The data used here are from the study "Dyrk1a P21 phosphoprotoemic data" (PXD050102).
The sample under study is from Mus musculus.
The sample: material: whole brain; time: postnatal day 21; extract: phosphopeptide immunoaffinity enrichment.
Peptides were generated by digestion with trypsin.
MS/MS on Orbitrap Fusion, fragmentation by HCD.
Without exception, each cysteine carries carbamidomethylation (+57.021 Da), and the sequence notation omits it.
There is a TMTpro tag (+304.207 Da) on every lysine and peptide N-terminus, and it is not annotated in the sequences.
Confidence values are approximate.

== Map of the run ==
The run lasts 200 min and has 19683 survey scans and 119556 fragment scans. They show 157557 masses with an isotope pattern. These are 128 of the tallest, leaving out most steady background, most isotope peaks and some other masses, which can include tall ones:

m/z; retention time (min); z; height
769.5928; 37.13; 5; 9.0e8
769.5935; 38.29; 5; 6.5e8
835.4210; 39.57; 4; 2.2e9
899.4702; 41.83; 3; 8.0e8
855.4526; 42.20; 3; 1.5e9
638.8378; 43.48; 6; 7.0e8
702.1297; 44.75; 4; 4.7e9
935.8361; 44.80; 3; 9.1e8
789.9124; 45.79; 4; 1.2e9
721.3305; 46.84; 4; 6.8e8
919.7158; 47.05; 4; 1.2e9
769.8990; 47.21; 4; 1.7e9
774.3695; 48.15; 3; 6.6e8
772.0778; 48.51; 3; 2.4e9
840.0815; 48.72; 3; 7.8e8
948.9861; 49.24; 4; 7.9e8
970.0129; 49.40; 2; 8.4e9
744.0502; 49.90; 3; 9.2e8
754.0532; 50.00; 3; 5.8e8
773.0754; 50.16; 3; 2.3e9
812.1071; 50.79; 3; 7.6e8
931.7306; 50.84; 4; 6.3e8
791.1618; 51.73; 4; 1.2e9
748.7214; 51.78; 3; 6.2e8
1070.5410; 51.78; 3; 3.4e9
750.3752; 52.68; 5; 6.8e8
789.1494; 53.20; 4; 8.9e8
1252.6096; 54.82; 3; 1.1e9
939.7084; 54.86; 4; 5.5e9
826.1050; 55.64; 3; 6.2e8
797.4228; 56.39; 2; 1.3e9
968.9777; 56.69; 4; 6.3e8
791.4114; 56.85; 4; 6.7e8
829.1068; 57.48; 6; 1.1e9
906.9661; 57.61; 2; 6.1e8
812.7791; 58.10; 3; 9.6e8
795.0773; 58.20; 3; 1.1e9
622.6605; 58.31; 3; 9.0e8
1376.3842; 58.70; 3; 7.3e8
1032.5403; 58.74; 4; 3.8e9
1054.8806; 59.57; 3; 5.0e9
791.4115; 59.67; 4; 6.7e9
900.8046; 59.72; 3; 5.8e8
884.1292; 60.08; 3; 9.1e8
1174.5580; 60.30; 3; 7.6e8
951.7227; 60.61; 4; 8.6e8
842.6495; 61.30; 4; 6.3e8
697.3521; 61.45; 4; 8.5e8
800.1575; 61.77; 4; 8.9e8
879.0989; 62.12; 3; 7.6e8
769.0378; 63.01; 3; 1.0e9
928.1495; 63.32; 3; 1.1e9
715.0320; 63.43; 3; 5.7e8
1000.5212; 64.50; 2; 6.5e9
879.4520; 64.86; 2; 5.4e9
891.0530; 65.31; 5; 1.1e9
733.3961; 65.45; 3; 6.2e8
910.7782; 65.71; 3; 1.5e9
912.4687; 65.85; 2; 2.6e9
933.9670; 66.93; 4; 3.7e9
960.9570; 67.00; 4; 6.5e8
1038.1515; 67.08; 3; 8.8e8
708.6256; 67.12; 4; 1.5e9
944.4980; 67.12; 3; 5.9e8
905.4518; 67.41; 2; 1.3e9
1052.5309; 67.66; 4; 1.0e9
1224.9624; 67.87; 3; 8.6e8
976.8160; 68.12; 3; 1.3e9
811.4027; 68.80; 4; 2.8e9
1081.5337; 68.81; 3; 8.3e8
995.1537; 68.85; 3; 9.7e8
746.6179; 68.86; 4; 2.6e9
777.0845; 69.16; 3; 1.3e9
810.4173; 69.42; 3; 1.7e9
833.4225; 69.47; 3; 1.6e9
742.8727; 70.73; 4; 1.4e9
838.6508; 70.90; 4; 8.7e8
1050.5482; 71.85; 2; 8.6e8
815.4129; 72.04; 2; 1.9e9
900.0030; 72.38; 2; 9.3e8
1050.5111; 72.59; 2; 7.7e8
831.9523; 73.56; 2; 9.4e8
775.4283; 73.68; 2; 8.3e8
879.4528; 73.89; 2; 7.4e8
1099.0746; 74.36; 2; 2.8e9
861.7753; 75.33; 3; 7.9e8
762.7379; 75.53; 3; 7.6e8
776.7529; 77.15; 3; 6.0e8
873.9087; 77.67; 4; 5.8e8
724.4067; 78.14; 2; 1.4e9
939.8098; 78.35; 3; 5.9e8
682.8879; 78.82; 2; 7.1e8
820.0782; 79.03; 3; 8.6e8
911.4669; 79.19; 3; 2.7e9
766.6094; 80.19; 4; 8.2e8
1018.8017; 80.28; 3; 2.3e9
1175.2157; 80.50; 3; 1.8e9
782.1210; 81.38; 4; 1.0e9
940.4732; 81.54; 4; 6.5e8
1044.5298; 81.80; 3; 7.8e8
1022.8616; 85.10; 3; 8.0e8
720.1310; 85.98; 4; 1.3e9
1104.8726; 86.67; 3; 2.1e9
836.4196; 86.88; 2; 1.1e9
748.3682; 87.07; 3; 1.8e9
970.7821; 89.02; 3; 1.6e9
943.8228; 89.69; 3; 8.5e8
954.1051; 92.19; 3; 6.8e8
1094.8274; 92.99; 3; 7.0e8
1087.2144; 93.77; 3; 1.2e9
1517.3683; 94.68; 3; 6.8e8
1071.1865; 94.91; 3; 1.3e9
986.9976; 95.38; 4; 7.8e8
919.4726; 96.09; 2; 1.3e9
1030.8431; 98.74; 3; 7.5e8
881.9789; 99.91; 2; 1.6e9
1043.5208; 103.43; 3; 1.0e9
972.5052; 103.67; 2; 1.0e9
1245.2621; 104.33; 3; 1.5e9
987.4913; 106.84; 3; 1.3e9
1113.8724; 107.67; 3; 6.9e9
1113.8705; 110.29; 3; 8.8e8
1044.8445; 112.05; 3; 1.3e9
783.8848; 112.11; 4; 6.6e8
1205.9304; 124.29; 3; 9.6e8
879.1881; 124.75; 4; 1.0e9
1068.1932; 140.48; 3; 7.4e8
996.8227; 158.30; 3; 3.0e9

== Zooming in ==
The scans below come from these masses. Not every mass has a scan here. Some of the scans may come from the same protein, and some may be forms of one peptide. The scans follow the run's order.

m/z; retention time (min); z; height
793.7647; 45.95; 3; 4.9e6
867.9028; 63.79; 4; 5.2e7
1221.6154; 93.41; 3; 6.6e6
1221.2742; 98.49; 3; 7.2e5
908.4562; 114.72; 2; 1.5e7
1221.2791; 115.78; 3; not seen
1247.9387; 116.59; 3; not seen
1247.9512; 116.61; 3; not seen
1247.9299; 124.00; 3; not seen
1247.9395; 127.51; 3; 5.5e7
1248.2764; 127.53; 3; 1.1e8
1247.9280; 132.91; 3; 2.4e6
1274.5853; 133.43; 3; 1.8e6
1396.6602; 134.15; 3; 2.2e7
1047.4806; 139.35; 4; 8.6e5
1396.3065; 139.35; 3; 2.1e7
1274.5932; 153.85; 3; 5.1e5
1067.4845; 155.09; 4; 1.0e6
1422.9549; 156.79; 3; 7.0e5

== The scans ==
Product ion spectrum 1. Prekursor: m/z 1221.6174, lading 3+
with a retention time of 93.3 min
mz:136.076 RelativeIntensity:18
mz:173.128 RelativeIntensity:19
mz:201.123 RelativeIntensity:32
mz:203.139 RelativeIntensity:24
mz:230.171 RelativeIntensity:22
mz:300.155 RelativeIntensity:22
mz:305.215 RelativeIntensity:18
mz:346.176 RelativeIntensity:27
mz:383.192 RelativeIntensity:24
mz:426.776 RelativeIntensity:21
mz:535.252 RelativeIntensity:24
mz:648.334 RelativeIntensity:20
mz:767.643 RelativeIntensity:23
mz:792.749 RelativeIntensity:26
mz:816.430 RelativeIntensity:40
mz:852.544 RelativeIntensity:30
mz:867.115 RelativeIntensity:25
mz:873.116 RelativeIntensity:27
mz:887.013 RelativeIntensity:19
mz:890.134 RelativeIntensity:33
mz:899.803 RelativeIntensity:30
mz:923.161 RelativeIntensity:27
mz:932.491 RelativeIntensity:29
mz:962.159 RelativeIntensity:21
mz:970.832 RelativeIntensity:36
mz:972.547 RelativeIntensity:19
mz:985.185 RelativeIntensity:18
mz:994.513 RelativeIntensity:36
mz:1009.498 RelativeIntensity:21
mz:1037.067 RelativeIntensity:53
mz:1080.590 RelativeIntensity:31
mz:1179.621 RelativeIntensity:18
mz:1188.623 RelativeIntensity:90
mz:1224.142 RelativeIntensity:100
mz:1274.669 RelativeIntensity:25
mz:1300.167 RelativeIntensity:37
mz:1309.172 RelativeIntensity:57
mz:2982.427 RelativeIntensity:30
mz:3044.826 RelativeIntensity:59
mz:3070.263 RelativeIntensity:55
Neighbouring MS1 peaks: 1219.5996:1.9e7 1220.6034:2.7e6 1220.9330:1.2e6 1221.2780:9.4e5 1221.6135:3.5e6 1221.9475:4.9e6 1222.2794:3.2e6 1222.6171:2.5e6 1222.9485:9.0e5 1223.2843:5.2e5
Peak labels: 1224.14: b14^2, 1188.62: b13^2, 1309.17: b16-H3PO4^2, 1037.07: b10^2, 1080.59: b11^2, 852.54: b2, 1274.67: b15^2, 203.14: y2, 426.78: b2^2, 887.01: b7^2, 972.55: b9^2, 136.08: Imm-Y, 305.22: tag ion, 1179.62: b13-H2O^2
Putative IDs: {"KDKEETEGNESSEATS(+79.97)PVNAIYSLA selected as M+1": 0.70, "KDKEETEGNESSEATS(+79.97)PVN(+0.98)AIYSLA": 0.10, "something unlisted": 0.20}

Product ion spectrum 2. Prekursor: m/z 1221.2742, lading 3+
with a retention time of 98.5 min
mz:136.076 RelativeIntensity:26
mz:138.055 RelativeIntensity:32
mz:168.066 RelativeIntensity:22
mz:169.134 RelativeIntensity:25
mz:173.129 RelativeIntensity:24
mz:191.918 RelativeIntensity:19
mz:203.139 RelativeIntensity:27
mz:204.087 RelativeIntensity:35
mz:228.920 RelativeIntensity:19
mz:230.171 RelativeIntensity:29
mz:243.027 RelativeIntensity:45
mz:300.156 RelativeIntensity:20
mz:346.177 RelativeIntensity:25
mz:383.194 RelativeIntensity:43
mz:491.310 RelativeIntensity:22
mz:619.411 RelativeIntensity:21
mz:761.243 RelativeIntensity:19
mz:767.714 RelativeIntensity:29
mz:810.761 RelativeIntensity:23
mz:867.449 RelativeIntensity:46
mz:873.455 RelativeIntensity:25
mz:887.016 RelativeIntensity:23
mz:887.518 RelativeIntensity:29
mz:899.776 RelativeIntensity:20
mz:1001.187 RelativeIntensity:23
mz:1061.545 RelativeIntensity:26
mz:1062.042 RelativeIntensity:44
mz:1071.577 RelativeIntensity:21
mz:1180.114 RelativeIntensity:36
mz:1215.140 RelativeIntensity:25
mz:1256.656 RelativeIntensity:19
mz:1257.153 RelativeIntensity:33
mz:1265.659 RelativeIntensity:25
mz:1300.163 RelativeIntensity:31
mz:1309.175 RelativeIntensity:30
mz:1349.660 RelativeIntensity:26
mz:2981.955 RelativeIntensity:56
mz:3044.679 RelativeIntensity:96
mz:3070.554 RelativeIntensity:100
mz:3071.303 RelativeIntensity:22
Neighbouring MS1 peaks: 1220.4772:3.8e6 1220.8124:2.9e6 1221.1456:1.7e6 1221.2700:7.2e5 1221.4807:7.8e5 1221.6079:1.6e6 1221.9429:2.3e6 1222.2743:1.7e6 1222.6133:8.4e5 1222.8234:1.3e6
Peak labels: 1309.18: b16-H3PO4^2, 887.52: b7^2 isotope, 203.14: y2, 136.08: Imm-Y, 1349.66: b16-NH3^2, 1265.66: b15-H3PO4^2, 1215.14: b14-H3PO4^2, 887.02: b7^2, 1071.58: b11-H3PO4^2
Putative IDs: {"KDKEETEGNES(+79.97)SEATSPVNAIYSLA": 0.75, "KDKEETEGNESS(+79.97)EATSPVNAIYSLA": 0.10, "something unlisted": 0.15}

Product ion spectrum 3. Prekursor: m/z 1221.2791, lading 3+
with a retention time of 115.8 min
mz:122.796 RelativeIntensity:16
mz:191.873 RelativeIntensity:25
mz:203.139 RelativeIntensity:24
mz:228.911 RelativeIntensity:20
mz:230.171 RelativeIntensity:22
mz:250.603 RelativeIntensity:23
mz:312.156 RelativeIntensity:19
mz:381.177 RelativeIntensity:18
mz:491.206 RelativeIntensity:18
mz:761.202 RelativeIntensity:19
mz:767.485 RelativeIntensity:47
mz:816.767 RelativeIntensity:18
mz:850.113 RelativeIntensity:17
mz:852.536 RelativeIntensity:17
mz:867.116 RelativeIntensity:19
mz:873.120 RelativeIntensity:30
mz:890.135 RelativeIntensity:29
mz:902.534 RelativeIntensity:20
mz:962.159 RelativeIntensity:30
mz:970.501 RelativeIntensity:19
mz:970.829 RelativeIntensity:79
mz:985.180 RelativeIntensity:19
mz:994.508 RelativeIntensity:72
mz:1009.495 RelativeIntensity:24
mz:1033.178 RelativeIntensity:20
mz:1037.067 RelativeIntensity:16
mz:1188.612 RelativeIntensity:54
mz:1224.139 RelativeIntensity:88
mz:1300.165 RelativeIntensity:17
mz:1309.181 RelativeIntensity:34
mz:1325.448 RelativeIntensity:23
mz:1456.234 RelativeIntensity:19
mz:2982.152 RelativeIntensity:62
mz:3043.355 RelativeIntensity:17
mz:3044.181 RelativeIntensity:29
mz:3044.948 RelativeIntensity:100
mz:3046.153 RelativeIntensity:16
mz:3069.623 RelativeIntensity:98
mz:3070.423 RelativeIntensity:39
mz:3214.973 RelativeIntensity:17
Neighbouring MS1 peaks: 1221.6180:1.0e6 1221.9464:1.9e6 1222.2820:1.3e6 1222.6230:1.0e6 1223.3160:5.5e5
Peak labels: 1224.14: b14^2, 1188.61: b13^2, 1309.18: b16-H3PO4^2, 203.14: y2, 1456.23: b18^2, 852.54: b2, 1037.07: b10^2
Putative IDs: {"KDKEETEGNESSEATS(+79.97)PVNAIYSLA": 0.80, "KDKEETEGNESSEAT(+79.97)SPVNAIYSLA": 0.10}

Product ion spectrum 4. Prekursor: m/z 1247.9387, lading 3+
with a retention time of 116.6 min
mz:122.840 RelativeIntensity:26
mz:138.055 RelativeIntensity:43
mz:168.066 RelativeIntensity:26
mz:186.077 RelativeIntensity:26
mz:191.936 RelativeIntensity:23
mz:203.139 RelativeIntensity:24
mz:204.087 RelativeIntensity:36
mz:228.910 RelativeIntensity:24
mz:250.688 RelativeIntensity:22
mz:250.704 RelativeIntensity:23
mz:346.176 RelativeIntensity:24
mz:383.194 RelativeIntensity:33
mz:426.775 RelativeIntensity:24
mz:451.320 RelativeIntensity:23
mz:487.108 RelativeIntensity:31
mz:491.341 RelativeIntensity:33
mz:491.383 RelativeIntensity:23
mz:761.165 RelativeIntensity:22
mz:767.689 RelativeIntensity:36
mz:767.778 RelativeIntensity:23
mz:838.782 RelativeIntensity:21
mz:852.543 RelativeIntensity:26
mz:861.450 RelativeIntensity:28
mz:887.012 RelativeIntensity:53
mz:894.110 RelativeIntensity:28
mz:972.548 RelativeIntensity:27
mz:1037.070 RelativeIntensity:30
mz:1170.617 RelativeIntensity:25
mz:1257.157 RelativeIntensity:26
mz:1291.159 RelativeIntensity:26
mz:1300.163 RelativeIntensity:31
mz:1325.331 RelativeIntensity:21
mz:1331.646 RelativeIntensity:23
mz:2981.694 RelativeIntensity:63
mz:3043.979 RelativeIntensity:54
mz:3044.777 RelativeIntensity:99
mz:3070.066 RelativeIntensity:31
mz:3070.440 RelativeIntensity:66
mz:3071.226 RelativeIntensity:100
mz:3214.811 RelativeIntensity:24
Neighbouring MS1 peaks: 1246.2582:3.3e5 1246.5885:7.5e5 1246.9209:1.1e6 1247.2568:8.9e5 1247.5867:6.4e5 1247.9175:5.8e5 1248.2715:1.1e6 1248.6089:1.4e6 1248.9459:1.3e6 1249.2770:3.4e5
Peak labels: 887.01: b7^2, 1037.07: b10^2, 972.55: b9^2, 852.54: b2, 203.14: y2, 426.78: b2^2
Putative IDs: {"KDKEETEGNESSEATS(+79.97)PVNAIYS(+79.97)LA": 0.15, "KDKEETEGNESS(+79.97)EATS(+79.97)PVNAIYSLA": 0.10, "KDKEETEGNES(+79.97)SEATS(+79.97)PVNAIYSLA": 0.10, "KDKEETEGNESSEAT(+79.97)S(+79.97)PVNAIYSLA": 0.05, "something unlisted": 0.60}

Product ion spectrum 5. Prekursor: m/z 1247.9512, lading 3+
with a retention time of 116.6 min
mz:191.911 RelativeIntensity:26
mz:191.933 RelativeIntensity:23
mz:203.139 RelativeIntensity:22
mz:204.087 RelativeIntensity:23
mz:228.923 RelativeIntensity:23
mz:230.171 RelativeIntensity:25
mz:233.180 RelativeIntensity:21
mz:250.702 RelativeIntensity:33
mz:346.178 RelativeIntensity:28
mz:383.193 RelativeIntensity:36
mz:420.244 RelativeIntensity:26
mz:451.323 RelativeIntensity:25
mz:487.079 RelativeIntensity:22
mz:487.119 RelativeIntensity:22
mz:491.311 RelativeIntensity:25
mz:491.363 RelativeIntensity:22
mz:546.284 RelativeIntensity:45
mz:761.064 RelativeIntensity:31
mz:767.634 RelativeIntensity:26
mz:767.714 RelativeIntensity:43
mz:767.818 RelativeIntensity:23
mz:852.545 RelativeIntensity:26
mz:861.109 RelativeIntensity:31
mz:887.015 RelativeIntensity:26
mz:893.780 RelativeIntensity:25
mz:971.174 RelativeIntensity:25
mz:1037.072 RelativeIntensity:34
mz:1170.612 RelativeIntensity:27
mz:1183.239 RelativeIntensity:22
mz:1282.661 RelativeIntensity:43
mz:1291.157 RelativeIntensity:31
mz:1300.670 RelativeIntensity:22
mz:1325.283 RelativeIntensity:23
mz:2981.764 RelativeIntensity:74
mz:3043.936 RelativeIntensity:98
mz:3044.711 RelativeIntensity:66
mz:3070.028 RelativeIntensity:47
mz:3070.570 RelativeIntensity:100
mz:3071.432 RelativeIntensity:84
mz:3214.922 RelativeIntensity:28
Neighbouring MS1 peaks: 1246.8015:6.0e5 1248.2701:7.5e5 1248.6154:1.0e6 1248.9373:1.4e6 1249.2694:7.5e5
Peak labels: 1037.07: b10^2, 852.55: b2, 887.02: b7^2, 203.14: y2
Putative IDs: {"KDKEETEGNESSEATS(+79.97)PVNAIYS(+79.97)LA": 0.15, "KDKEETEGNESS(+79.97)EATS(+79.97)PVNAIYSLA": 0.10, "KDKEETEGNES(+79.97)SEATS(+79.97)PVNAIYSLA": 0.10, "KDKEETEGNESSEAT(+79.97)S(+79.97)PVNAIYSLA": 0.05, "something unlisted": 0.60}

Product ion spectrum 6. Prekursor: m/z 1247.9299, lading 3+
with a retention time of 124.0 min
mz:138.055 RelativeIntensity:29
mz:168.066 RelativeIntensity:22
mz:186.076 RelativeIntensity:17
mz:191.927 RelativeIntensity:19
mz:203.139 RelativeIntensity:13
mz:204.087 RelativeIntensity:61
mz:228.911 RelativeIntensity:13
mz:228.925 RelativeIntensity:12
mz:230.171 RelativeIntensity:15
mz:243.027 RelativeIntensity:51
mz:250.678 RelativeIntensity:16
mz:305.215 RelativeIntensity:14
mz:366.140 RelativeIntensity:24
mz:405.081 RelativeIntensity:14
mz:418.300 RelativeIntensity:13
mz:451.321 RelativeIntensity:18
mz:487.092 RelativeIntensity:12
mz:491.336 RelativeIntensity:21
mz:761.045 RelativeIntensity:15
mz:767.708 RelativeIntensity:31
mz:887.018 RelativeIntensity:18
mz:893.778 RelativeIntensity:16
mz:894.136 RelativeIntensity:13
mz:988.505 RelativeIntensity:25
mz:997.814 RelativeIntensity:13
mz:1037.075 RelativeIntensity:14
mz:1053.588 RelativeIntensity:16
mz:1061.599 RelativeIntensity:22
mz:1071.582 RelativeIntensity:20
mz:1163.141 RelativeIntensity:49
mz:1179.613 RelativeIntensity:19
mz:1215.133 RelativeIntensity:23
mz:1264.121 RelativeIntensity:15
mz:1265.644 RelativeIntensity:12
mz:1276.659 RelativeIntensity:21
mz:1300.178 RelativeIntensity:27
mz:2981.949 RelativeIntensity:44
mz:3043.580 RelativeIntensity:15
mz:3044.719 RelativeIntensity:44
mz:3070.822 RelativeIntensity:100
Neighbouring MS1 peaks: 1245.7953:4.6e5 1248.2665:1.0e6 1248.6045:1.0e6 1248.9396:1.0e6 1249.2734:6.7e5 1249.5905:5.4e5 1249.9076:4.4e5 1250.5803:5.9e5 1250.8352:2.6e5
Peak labels: 1215.13: b14-H3PO4^2, 1071.58: b11-H3PO4^2, 1179.61: b13-H3PO4^2, 887.02: b7^2, 1264.12: b14^2, 305.22: tag ion, 1037.08: b10^2, 203.14: y2, 1265.64: b15-H3PO4^2
Putative IDs: {"KDKEETEGNES(+79.97)SEATS(+79.97)PVNAIYSLA": 0.45, "KDKEETEGNES(+79.97)SEATSPVNAIYS(+79.97)LA": 0.20, "KDKEETEGNESS(+79.97)EATS(+79.97)PVNAIYSLA": 0.10, "KDKEETEGNES(+79.97)SEATSPVNAIY(+79.97)SLA": 0.05, "something unlisted": 0.20}

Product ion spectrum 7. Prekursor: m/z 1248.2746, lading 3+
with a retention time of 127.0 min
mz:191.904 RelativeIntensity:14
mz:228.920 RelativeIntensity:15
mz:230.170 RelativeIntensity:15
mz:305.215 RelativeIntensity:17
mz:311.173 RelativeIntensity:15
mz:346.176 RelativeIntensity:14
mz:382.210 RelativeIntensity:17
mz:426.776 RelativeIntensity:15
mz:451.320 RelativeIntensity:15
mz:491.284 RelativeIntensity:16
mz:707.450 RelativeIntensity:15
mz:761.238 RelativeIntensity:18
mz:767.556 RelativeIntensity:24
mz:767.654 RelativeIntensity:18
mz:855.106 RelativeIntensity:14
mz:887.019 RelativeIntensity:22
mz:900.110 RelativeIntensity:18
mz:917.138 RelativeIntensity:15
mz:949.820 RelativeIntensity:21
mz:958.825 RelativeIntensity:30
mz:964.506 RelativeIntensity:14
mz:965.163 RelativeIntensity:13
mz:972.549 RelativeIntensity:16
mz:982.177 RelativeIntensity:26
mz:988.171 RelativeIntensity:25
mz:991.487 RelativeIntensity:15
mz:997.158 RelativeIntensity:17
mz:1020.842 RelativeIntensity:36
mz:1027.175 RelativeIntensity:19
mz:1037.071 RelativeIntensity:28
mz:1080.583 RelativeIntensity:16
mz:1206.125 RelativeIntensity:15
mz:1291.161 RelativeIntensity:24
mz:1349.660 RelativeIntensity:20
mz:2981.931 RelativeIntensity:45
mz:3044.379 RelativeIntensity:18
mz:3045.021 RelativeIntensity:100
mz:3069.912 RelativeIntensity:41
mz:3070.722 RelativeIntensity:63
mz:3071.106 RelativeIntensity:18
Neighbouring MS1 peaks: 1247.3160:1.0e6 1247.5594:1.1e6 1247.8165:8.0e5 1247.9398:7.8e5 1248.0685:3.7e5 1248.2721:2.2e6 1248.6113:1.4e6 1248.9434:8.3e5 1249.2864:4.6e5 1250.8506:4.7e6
Peak labels: 1037.07: b10^2, 887.02: b7^2, 1349.66: b16-NH3^2, 305.22: tag ion, 972.55: b9^2, 1080.58: b11^2, 426.78: b2^2, 707.45: b4^2
Putative IDs: {"KDKEETEGNESSEATS(+79.97)PVNAIYS(+79.97)LA selected as M+1": 0.35, "KDKEETEGNESS(+79.97)EATS(+79.97)PVNAIYSLA selected as M+1": 0.15, "KDKEETEGNESSEAT(+79.97)S(+79.97)PVNAIYSLA selected as M+1": 0.10, "KDKEETEGNESSEATS(+79.97)PVNAIY(+79.97)SLA selected as M+1": 0.05, "something unlisted": 0.35}

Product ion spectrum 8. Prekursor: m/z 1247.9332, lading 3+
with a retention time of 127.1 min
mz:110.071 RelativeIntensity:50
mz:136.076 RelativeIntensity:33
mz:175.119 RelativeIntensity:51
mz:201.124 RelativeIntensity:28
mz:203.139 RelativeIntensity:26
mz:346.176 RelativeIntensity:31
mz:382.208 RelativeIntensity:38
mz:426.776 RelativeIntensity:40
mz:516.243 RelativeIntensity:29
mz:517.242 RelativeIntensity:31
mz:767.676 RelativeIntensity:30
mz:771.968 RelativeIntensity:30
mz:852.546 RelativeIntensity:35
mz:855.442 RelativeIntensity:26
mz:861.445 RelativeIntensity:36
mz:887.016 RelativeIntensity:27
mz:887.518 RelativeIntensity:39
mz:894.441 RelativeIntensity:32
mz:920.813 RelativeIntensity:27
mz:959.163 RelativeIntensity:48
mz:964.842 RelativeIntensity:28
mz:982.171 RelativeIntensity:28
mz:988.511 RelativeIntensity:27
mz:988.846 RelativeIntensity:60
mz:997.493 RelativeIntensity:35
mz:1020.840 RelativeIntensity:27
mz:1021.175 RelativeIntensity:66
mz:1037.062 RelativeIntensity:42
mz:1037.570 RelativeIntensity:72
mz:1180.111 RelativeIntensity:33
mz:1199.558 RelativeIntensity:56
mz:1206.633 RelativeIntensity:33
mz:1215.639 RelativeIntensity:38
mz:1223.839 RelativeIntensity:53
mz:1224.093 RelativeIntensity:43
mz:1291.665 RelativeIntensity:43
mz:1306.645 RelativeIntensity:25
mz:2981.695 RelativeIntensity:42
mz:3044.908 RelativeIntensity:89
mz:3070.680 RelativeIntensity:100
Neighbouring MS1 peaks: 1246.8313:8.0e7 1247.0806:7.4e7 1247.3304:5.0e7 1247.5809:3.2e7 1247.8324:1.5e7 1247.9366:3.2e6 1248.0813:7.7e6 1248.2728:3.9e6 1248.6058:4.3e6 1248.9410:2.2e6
Peak labels: 1037.57: b10^2 isotope, 1037.06: b10^2, 426.78: b2^2, 887.52: b7^2 isotope, 1215.64: b14-NH3^2, 852.55: b2, 1180.11: b13-NH3^2, 136.08: Imm-Y, 771.97: b5^2, 887.02: b7^2, 203.14: y2
Putative IDs: {"KDKEETEGNESSEATS(+79.97)PVNAIYS(+79.97)LA": 0.10, "KDKEETEGNESS(+79.97)EATS(+79.97)PVNAIYSLA": 0.10, "KDKEETEGNES(+79.97)SEATS(+79.97)PVNAIYSLA": 0.10, "KDKEETEGNESSEAT(+79.97)S(+79.97)PVNAIYSLA": 0.05, "something unlisted": 0.65}

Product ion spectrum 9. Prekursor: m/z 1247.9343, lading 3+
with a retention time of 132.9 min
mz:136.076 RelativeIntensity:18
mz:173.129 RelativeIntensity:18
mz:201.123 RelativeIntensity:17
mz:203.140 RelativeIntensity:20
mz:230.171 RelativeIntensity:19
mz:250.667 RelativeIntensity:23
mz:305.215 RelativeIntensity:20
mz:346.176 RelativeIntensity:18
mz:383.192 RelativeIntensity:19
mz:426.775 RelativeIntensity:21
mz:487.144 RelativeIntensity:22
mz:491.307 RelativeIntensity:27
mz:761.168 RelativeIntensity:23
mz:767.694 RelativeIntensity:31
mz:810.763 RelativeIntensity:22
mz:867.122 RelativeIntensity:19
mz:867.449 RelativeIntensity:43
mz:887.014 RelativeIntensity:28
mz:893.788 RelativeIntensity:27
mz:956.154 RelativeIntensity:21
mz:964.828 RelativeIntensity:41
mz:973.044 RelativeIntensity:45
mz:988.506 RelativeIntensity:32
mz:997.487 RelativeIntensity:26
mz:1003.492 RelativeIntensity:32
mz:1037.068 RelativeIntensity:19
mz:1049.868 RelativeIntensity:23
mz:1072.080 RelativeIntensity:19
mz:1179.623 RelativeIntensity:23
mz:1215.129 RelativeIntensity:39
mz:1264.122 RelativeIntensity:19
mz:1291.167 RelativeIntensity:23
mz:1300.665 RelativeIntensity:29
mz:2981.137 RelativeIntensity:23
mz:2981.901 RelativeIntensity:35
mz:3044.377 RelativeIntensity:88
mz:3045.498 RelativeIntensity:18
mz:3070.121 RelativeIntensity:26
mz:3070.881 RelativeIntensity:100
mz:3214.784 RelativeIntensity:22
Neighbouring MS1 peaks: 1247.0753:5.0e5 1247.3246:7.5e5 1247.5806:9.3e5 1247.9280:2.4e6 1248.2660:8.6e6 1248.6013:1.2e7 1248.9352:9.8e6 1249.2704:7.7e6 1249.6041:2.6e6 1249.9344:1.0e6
Peak labels: 1215.13: b14-H3PO4^2, 887.01: b7^2, 1179.62: b13-H3PO4^2, 426.78: b2^2, 305.22: tag ion, 203.14: y2, 1264.12: b14^2, 1037.07: b10^2, 136.08: Imm-Y
Putative IDs: {"KDKEETEGNESS(+79.97)EATS(+79.97)PVNAIYSLA": 0.30, "KDKEETEGNES(+79.97)SEATS(+79.97)PVNAIYSLA": 0.25, "KDKEETEGNESS(+79.97)EATSPVNAIYS(+79.97)LA": 0.10, "KDKEETEGNES(+79.97)SEATSPVNAIYS(+79.97)LA": 0.10, "something unlisted": 0.25}

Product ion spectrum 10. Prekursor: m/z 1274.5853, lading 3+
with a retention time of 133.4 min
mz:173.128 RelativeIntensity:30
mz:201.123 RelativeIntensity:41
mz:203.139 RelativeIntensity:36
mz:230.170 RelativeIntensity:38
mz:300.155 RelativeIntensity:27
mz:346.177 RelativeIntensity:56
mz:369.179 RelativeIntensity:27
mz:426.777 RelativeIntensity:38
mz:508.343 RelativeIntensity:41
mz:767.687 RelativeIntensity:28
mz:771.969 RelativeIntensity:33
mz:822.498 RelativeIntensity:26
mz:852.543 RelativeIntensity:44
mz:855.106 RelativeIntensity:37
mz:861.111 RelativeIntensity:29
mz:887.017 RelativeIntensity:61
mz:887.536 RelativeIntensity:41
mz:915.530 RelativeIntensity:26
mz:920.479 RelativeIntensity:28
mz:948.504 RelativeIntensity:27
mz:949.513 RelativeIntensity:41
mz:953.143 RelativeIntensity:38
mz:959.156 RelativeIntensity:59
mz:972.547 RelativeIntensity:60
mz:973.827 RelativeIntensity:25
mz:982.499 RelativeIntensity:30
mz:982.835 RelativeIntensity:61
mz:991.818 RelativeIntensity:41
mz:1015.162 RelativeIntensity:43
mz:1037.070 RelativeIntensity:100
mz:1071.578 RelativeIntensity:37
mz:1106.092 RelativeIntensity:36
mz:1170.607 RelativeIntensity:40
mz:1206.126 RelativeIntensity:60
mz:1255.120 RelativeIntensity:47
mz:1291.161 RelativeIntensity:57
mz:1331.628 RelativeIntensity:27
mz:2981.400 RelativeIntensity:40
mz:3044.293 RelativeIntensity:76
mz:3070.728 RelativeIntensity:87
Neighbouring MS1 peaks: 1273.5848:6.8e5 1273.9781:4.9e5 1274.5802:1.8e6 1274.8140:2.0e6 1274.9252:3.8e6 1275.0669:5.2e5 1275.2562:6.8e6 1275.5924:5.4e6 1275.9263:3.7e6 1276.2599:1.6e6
Peak labels: 1037.07: b10^2, 887.02: b7^2, 972.55: b9^2, 1255.12: b14-H3PO4^2, 852.54: b2, 426.78: b2^2, 1071.58: b11-H3PO4^2, 203.14: y2, 771.97: b5^2, 915.53: b8^2, 822.50: b6^2
Putative IDs: {"KDKEETEGNES(+79.97)S(+79.97)EATS(+79.97)PVNAIYSLA": 0.45, "KDKEETEGNES(+79.97)SEAT(+79.97)S(+79.97)PVNAIYSLA": 0.10, "KDKEETEGNES(+79.97)S(+79.97)EATSPVNAIYS(+79.97)LA": 0.05, "KDKEETEGNES(+79.97)SEATS(+79.97)PVNAIYS(+79.97)LA": 0.05, "something unlisted": 0.35}

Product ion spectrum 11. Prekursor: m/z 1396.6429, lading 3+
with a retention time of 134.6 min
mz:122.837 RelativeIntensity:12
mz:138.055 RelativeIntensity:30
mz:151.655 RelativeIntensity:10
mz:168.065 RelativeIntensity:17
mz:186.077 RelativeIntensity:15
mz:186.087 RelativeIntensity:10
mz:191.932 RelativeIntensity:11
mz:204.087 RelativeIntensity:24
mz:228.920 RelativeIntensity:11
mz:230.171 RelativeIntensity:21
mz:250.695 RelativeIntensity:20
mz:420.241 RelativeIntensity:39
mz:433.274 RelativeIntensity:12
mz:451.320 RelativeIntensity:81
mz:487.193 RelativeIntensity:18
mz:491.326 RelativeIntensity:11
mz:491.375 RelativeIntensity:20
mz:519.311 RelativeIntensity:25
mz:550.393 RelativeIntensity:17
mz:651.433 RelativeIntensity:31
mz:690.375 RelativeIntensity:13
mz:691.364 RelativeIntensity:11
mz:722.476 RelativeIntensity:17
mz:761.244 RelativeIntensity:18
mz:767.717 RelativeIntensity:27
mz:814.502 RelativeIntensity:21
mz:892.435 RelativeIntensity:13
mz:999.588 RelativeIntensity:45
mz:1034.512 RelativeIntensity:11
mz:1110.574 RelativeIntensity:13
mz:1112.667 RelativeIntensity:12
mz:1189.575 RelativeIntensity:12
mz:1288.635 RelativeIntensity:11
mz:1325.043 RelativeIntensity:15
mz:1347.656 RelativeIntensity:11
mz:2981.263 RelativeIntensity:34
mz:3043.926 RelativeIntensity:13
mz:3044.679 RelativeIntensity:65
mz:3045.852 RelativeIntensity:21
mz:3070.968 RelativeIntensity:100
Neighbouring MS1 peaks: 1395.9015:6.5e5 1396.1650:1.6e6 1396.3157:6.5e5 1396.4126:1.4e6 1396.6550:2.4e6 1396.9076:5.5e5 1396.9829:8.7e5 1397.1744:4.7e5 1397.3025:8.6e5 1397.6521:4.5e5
Peak labels: 451.32: y1, 999.59: y6, 651.43: y3, 814.50: y4, 550.39: y2, 892.44: b5, 690.38: b3, 1112.67: y7, 1189.58: b8-H3PO4, 433.27: b1, 1288.64: b9-H3PO4
Putative IDs: {"QQESDDS(+79.97)LVDYGEGGEGQFNEDGSFIGQYTVK selected as M+1": 0.70, "QQESDDS(+79.97)LVDYGEGGEGQFN(+0.98)EDGSFIGQYTVK": 0.10, "something unlisted": 0.20}

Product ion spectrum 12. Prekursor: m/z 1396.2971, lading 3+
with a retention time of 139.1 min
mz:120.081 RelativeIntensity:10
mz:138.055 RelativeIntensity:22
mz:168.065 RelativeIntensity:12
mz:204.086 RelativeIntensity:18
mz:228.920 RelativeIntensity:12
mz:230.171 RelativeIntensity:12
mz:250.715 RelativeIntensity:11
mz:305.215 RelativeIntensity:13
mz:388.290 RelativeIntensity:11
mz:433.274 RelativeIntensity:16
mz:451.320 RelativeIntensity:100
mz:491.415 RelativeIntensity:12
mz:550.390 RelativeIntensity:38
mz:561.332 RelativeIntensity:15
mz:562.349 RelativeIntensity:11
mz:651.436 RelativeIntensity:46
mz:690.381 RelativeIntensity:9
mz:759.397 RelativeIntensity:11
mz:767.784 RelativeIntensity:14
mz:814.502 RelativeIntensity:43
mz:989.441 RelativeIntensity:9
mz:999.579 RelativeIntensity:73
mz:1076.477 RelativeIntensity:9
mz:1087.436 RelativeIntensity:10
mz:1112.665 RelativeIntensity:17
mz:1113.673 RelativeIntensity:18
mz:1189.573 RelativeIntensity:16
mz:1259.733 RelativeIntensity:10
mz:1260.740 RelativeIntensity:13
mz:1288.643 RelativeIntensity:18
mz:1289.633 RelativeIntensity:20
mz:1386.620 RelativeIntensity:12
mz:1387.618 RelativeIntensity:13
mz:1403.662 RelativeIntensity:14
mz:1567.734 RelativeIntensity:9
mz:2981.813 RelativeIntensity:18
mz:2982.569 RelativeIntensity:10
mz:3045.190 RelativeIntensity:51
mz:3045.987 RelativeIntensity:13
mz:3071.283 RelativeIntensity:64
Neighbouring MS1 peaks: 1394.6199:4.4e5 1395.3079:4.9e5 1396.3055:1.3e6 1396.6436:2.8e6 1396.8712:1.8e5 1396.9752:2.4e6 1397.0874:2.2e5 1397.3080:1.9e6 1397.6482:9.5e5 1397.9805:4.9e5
Peak labels: 451.32: y1, 999.58: y6, 651.44: y3, 814.50: y4, 550.39: y2, 1113.67: y7 isotope, 1288.64: b9-H3PO4, 1112.67: y7, 433.27: b1, 1189.57: b8-H3PO4, 561.33: b2, 1403.66: b10-H3PO4, 1387.62: b9 isotope, 305.22: tag ion, 1260.74: y8 isotope, 1386.62: b9, 759.40: b4-H3PO4, 1087.44: b6, 120.08: Imm-F, 1259.73: y8, 1076.48: b7-H3PO4, 690.38: b3
Putative IDs: {"QQES(+79.97)DDSLVDYGEGGEGQFNEDGSFIGQYTVK": 0.98}

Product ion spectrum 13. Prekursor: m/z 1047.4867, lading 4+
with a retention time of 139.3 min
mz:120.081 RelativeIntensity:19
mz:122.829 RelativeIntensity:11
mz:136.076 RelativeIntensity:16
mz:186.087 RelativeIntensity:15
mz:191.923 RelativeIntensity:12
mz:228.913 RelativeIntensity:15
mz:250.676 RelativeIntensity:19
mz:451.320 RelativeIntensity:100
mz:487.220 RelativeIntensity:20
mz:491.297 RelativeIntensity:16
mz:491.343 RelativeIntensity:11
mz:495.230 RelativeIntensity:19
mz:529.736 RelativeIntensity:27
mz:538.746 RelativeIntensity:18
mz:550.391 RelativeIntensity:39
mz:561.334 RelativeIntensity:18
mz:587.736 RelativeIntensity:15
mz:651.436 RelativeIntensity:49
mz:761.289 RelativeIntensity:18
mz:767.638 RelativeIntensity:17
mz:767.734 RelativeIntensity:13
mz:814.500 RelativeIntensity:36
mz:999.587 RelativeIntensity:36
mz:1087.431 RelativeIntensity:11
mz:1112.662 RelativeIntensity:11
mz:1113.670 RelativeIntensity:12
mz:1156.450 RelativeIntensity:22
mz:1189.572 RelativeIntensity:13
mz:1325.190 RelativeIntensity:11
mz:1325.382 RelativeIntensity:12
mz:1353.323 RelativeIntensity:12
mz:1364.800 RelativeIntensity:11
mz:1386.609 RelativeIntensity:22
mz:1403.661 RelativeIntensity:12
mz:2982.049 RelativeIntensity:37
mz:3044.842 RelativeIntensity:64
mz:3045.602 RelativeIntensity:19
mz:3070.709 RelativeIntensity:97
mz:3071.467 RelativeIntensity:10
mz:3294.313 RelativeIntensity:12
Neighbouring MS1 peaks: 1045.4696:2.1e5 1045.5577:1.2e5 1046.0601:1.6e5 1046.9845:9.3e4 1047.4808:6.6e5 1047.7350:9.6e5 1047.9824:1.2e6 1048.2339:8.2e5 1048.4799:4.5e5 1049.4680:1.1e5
The same neutral mass as scan 12, in a different charge state and at about the same time. Recurring here: that scan's b6, b9, y1, y2, y3, y4, y6 and y7.
Peak labels: 451.32: y1, 651.44: y3, 550.39: y2, 999.59: y6, 814.50: y4, 1156.45: b7-H2O, 1386.61: b9, 120.08: Imm-F, 561.33: b2, 136.08: Imm-Y, 491.30: y6-H2O^2, 186.09: internal GQ, 1189.57: b8-H3PO4, 1403.66: b10-H3PO4, 1113.67: y7 isotope, 1087.43: b6, 1112.66: y7
Putative IDs: {"QQES(+79.97)DDSLVDYGEGGEGQFNEDGSFIGQYTVK": 0.90}

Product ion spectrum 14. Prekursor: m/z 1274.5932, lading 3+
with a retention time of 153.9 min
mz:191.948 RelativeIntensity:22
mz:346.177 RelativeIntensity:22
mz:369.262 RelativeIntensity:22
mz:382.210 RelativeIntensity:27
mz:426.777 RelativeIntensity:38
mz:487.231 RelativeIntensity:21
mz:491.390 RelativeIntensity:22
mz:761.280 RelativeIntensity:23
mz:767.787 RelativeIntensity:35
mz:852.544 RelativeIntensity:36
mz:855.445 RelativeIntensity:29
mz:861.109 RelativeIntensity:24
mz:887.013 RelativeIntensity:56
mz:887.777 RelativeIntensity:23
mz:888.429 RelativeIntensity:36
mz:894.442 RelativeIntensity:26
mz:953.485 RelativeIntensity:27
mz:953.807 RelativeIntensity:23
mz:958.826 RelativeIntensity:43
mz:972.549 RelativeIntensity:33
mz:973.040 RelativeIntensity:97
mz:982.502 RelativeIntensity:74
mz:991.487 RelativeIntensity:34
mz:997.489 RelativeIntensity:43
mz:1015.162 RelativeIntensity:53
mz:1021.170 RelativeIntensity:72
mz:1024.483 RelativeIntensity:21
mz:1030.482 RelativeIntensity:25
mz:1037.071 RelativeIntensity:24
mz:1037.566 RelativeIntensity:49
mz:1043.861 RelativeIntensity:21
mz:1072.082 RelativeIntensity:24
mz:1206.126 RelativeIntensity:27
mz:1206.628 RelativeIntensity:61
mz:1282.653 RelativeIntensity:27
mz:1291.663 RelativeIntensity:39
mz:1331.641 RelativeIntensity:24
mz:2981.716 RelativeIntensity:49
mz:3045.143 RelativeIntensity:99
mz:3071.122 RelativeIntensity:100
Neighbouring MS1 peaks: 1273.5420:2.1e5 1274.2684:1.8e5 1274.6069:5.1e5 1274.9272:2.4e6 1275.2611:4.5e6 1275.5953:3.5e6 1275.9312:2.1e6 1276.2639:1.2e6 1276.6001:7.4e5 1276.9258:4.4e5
Peak labels: 887.01: b7^2, 1037.57: b10^2 isotope, 426.78: b2^2, 852.54: b2, 972.55: b9^2, 1072.08: b11-NH3^2, 1037.07: b10^2, 369.26: b1^2
Putative IDs: {"KDKEETEGNESSEATS(+79.97)PVNAIY(+79.97)S(+79.97)LA": 0.10, "KDKEETEGNESS(+79.97)EATS(+79.97)PVNAIYS(+79.97)LA": 0.10, "KDKEETEGNES(+79.97)SEATS(+79.97)PVNAIYS(+79.97)LA": 0.05, "KDKEETEGNESSEAT(+79.97)S(+79.97)PVNAIYS(+79.97)LA": 0.05, "something unlisted": 0.70}

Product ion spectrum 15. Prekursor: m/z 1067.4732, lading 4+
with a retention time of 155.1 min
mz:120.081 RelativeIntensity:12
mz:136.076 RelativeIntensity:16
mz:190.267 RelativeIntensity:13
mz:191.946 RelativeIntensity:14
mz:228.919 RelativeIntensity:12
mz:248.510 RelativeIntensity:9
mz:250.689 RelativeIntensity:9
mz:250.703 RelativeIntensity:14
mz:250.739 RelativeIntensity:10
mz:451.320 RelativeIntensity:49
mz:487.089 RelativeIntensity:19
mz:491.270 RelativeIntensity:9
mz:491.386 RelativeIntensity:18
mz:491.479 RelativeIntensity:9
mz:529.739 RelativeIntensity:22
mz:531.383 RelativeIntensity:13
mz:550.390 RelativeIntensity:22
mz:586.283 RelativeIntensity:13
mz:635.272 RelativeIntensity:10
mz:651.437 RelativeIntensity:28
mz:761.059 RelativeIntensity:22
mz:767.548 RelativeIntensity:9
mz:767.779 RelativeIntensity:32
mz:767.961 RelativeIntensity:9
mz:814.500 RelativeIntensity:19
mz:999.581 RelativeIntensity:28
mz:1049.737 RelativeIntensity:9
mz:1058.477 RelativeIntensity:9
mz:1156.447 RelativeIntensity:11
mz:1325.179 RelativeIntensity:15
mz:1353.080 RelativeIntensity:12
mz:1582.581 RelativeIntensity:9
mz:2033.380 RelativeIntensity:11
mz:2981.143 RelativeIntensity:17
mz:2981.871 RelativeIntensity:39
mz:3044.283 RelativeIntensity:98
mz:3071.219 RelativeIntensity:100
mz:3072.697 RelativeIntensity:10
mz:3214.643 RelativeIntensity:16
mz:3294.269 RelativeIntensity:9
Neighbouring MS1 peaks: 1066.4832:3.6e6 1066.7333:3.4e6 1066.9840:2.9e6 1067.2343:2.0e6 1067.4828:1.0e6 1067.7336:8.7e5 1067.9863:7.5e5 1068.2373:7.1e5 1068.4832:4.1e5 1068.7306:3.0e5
Against scan 13, the neutral mass is about 79.95 Da heavier. The peaks in common include that scan's y1, y2, y3, y4 and y6.
Peak labels: 451.32: y1, 651.44: y3, 999.58: y6, 550.39: y2, 814.50: y4, 136.08: Imm-Y, 120.08: Imm-F, 1156.45: b7-H3PO4
Putative IDs: {"QQES(+79.97)DDS(+79.97)LVDYGEGGEGQFNEDGSFIGQYTVK": 0.55, "something unlisted": 0.45}

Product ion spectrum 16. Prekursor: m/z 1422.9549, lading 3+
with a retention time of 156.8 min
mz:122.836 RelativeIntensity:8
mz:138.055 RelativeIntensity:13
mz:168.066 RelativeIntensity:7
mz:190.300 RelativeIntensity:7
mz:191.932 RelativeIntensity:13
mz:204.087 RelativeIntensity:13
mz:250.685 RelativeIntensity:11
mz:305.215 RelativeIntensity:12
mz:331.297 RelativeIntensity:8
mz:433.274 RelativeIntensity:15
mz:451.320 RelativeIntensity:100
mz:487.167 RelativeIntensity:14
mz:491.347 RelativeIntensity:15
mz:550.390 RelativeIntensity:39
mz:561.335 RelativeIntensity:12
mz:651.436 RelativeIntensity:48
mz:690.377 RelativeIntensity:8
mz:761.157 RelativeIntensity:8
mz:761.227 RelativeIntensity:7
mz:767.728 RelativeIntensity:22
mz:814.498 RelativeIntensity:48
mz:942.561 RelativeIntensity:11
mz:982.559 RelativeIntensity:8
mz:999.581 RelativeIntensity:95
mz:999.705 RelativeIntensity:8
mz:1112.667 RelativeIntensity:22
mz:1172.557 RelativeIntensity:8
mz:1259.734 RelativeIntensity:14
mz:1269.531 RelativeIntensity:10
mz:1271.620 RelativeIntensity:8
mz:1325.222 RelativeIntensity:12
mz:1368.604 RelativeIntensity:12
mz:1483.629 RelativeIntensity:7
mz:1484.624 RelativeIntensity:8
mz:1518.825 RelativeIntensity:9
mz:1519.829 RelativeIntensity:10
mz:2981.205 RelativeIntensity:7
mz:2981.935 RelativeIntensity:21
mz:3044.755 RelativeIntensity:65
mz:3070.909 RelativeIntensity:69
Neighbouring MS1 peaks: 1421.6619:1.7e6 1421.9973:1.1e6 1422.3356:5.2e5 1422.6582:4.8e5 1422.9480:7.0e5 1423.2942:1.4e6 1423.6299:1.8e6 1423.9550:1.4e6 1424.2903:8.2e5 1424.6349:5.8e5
Relative to scan 13, this peptide measures about 79.93 Da heavier. Recurring here: scan 13's b2, y1, y2, y3, y4, y6 and y7.
Peak labels: 451.32: y1, 999.58: y6, 651.44: y3, 814.50: y4, 550.39: y2, 1112.67: y7, 433.27: b1, 1259.73: y8, 1368.60: b9-H3PO4, 561.34: b2, 305.22: tag ion, 942.56: y5, 1269.53: b8-H3PO4, 1519.83: y11 isotope, 1518.83: y11, 982.56: y6-NH3, 690.38: b3, 1484.62: b10-H3PO4 isotope, 1483.63: b10-H3PO4
Putative IDs: {"QQES(+79.97)DDS(+79.97)LVDYGEGGEGQFNEDGSFIGQYTVK": 0.90}

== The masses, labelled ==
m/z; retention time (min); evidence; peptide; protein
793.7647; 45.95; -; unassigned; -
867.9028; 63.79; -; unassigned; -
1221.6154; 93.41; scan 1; KDKEETEGNESSEATS(+79.97)PVNAIYSLA selected as M+1 (uncertain); Nfasc
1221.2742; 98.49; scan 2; KDKEETEGNES(+79.97)SEATSPVNAIYSLA (site uncertain); Nfasc
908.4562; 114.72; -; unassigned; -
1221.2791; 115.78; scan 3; KDKEETEGNESSEATS(+79.97)PVNAIYSLA (site uncertain); Nfasc
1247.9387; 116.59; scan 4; KDKEETEGNESSEATS(+79.97)PVNAIYS(+79.97)LA (only a guess); Nfasc, if the peptide is right
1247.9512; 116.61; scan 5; KDKEETEGNESSEATS(+79.97)PVNAIYS(+79.97)LA (only a guess); Nfasc, if the peptide is right
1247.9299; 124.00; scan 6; KDKEETEGNES(+79.97)SEATS(+79.97)PVNAIYSLA (only a guess); Nfasc, if the peptide is right
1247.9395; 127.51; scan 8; KDKEETEGNESSEATS(+79.97)PVNAIYS(+79.97)LA (only a guess); Nfasc, if the peptide is right
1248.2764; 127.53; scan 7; KDKEETEGNESSEATS(+79.97)PVNAIYS(+79.97)LA selected as M+1 (only a guess); Nfasc, if the peptide is right
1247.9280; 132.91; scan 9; KDKEETEGNESS(+79.97)EATS(+79.97)PVNAIYSLA (only a guess); Nfasc, if the peptide is right
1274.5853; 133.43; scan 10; KDKEETEGNES(+79.97)S(+79.97)EATS(+79.97)PVNAIYSLA (only a guess); Nfasc, if the peptide is right
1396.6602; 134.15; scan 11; QQESDDS(+79.97)LVDYGEGGEGQFNEDGSFIGQYTVK selected as M+1 (uncertain); Nfasc, if the peptide is right
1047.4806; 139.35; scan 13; QQES(+79.97)DDSLVDYGEGGEGQFNEDGSFIGQYTVK; Nfasc
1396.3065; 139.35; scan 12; QQES(+79.97)DDSLVDYGEGGEGQFNEDGSFIGQYTVK; Nfasc
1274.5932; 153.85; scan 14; KDKEETEGNESSEATS(+79.97)PVNAIY(+79.97)S(+79.97)LA (only a guess); Nfasc, if the peptide is right
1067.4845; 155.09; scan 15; QQES(+79.97)DDS(+79.97)LVDYGEGGEGQFNEDGSFIGQYTVK (uncertain); Nfasc, if the peptide is right
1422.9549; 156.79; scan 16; QQES(+79.97)DDS(+79.97)LVDYGEGGEGQFNEDGSFIGQYTVK; Nfasc

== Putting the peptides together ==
- Scans 1, 2, 3, 12, 13 and 16: 2 peptides of Neurofascin (Nfasc, Q810U3). These scans cover residues 1184-1240 of its 1240 residues. Scans 4, 5, 6, 7, 8, 9, 10, 11, 14 and 15 may belong here too.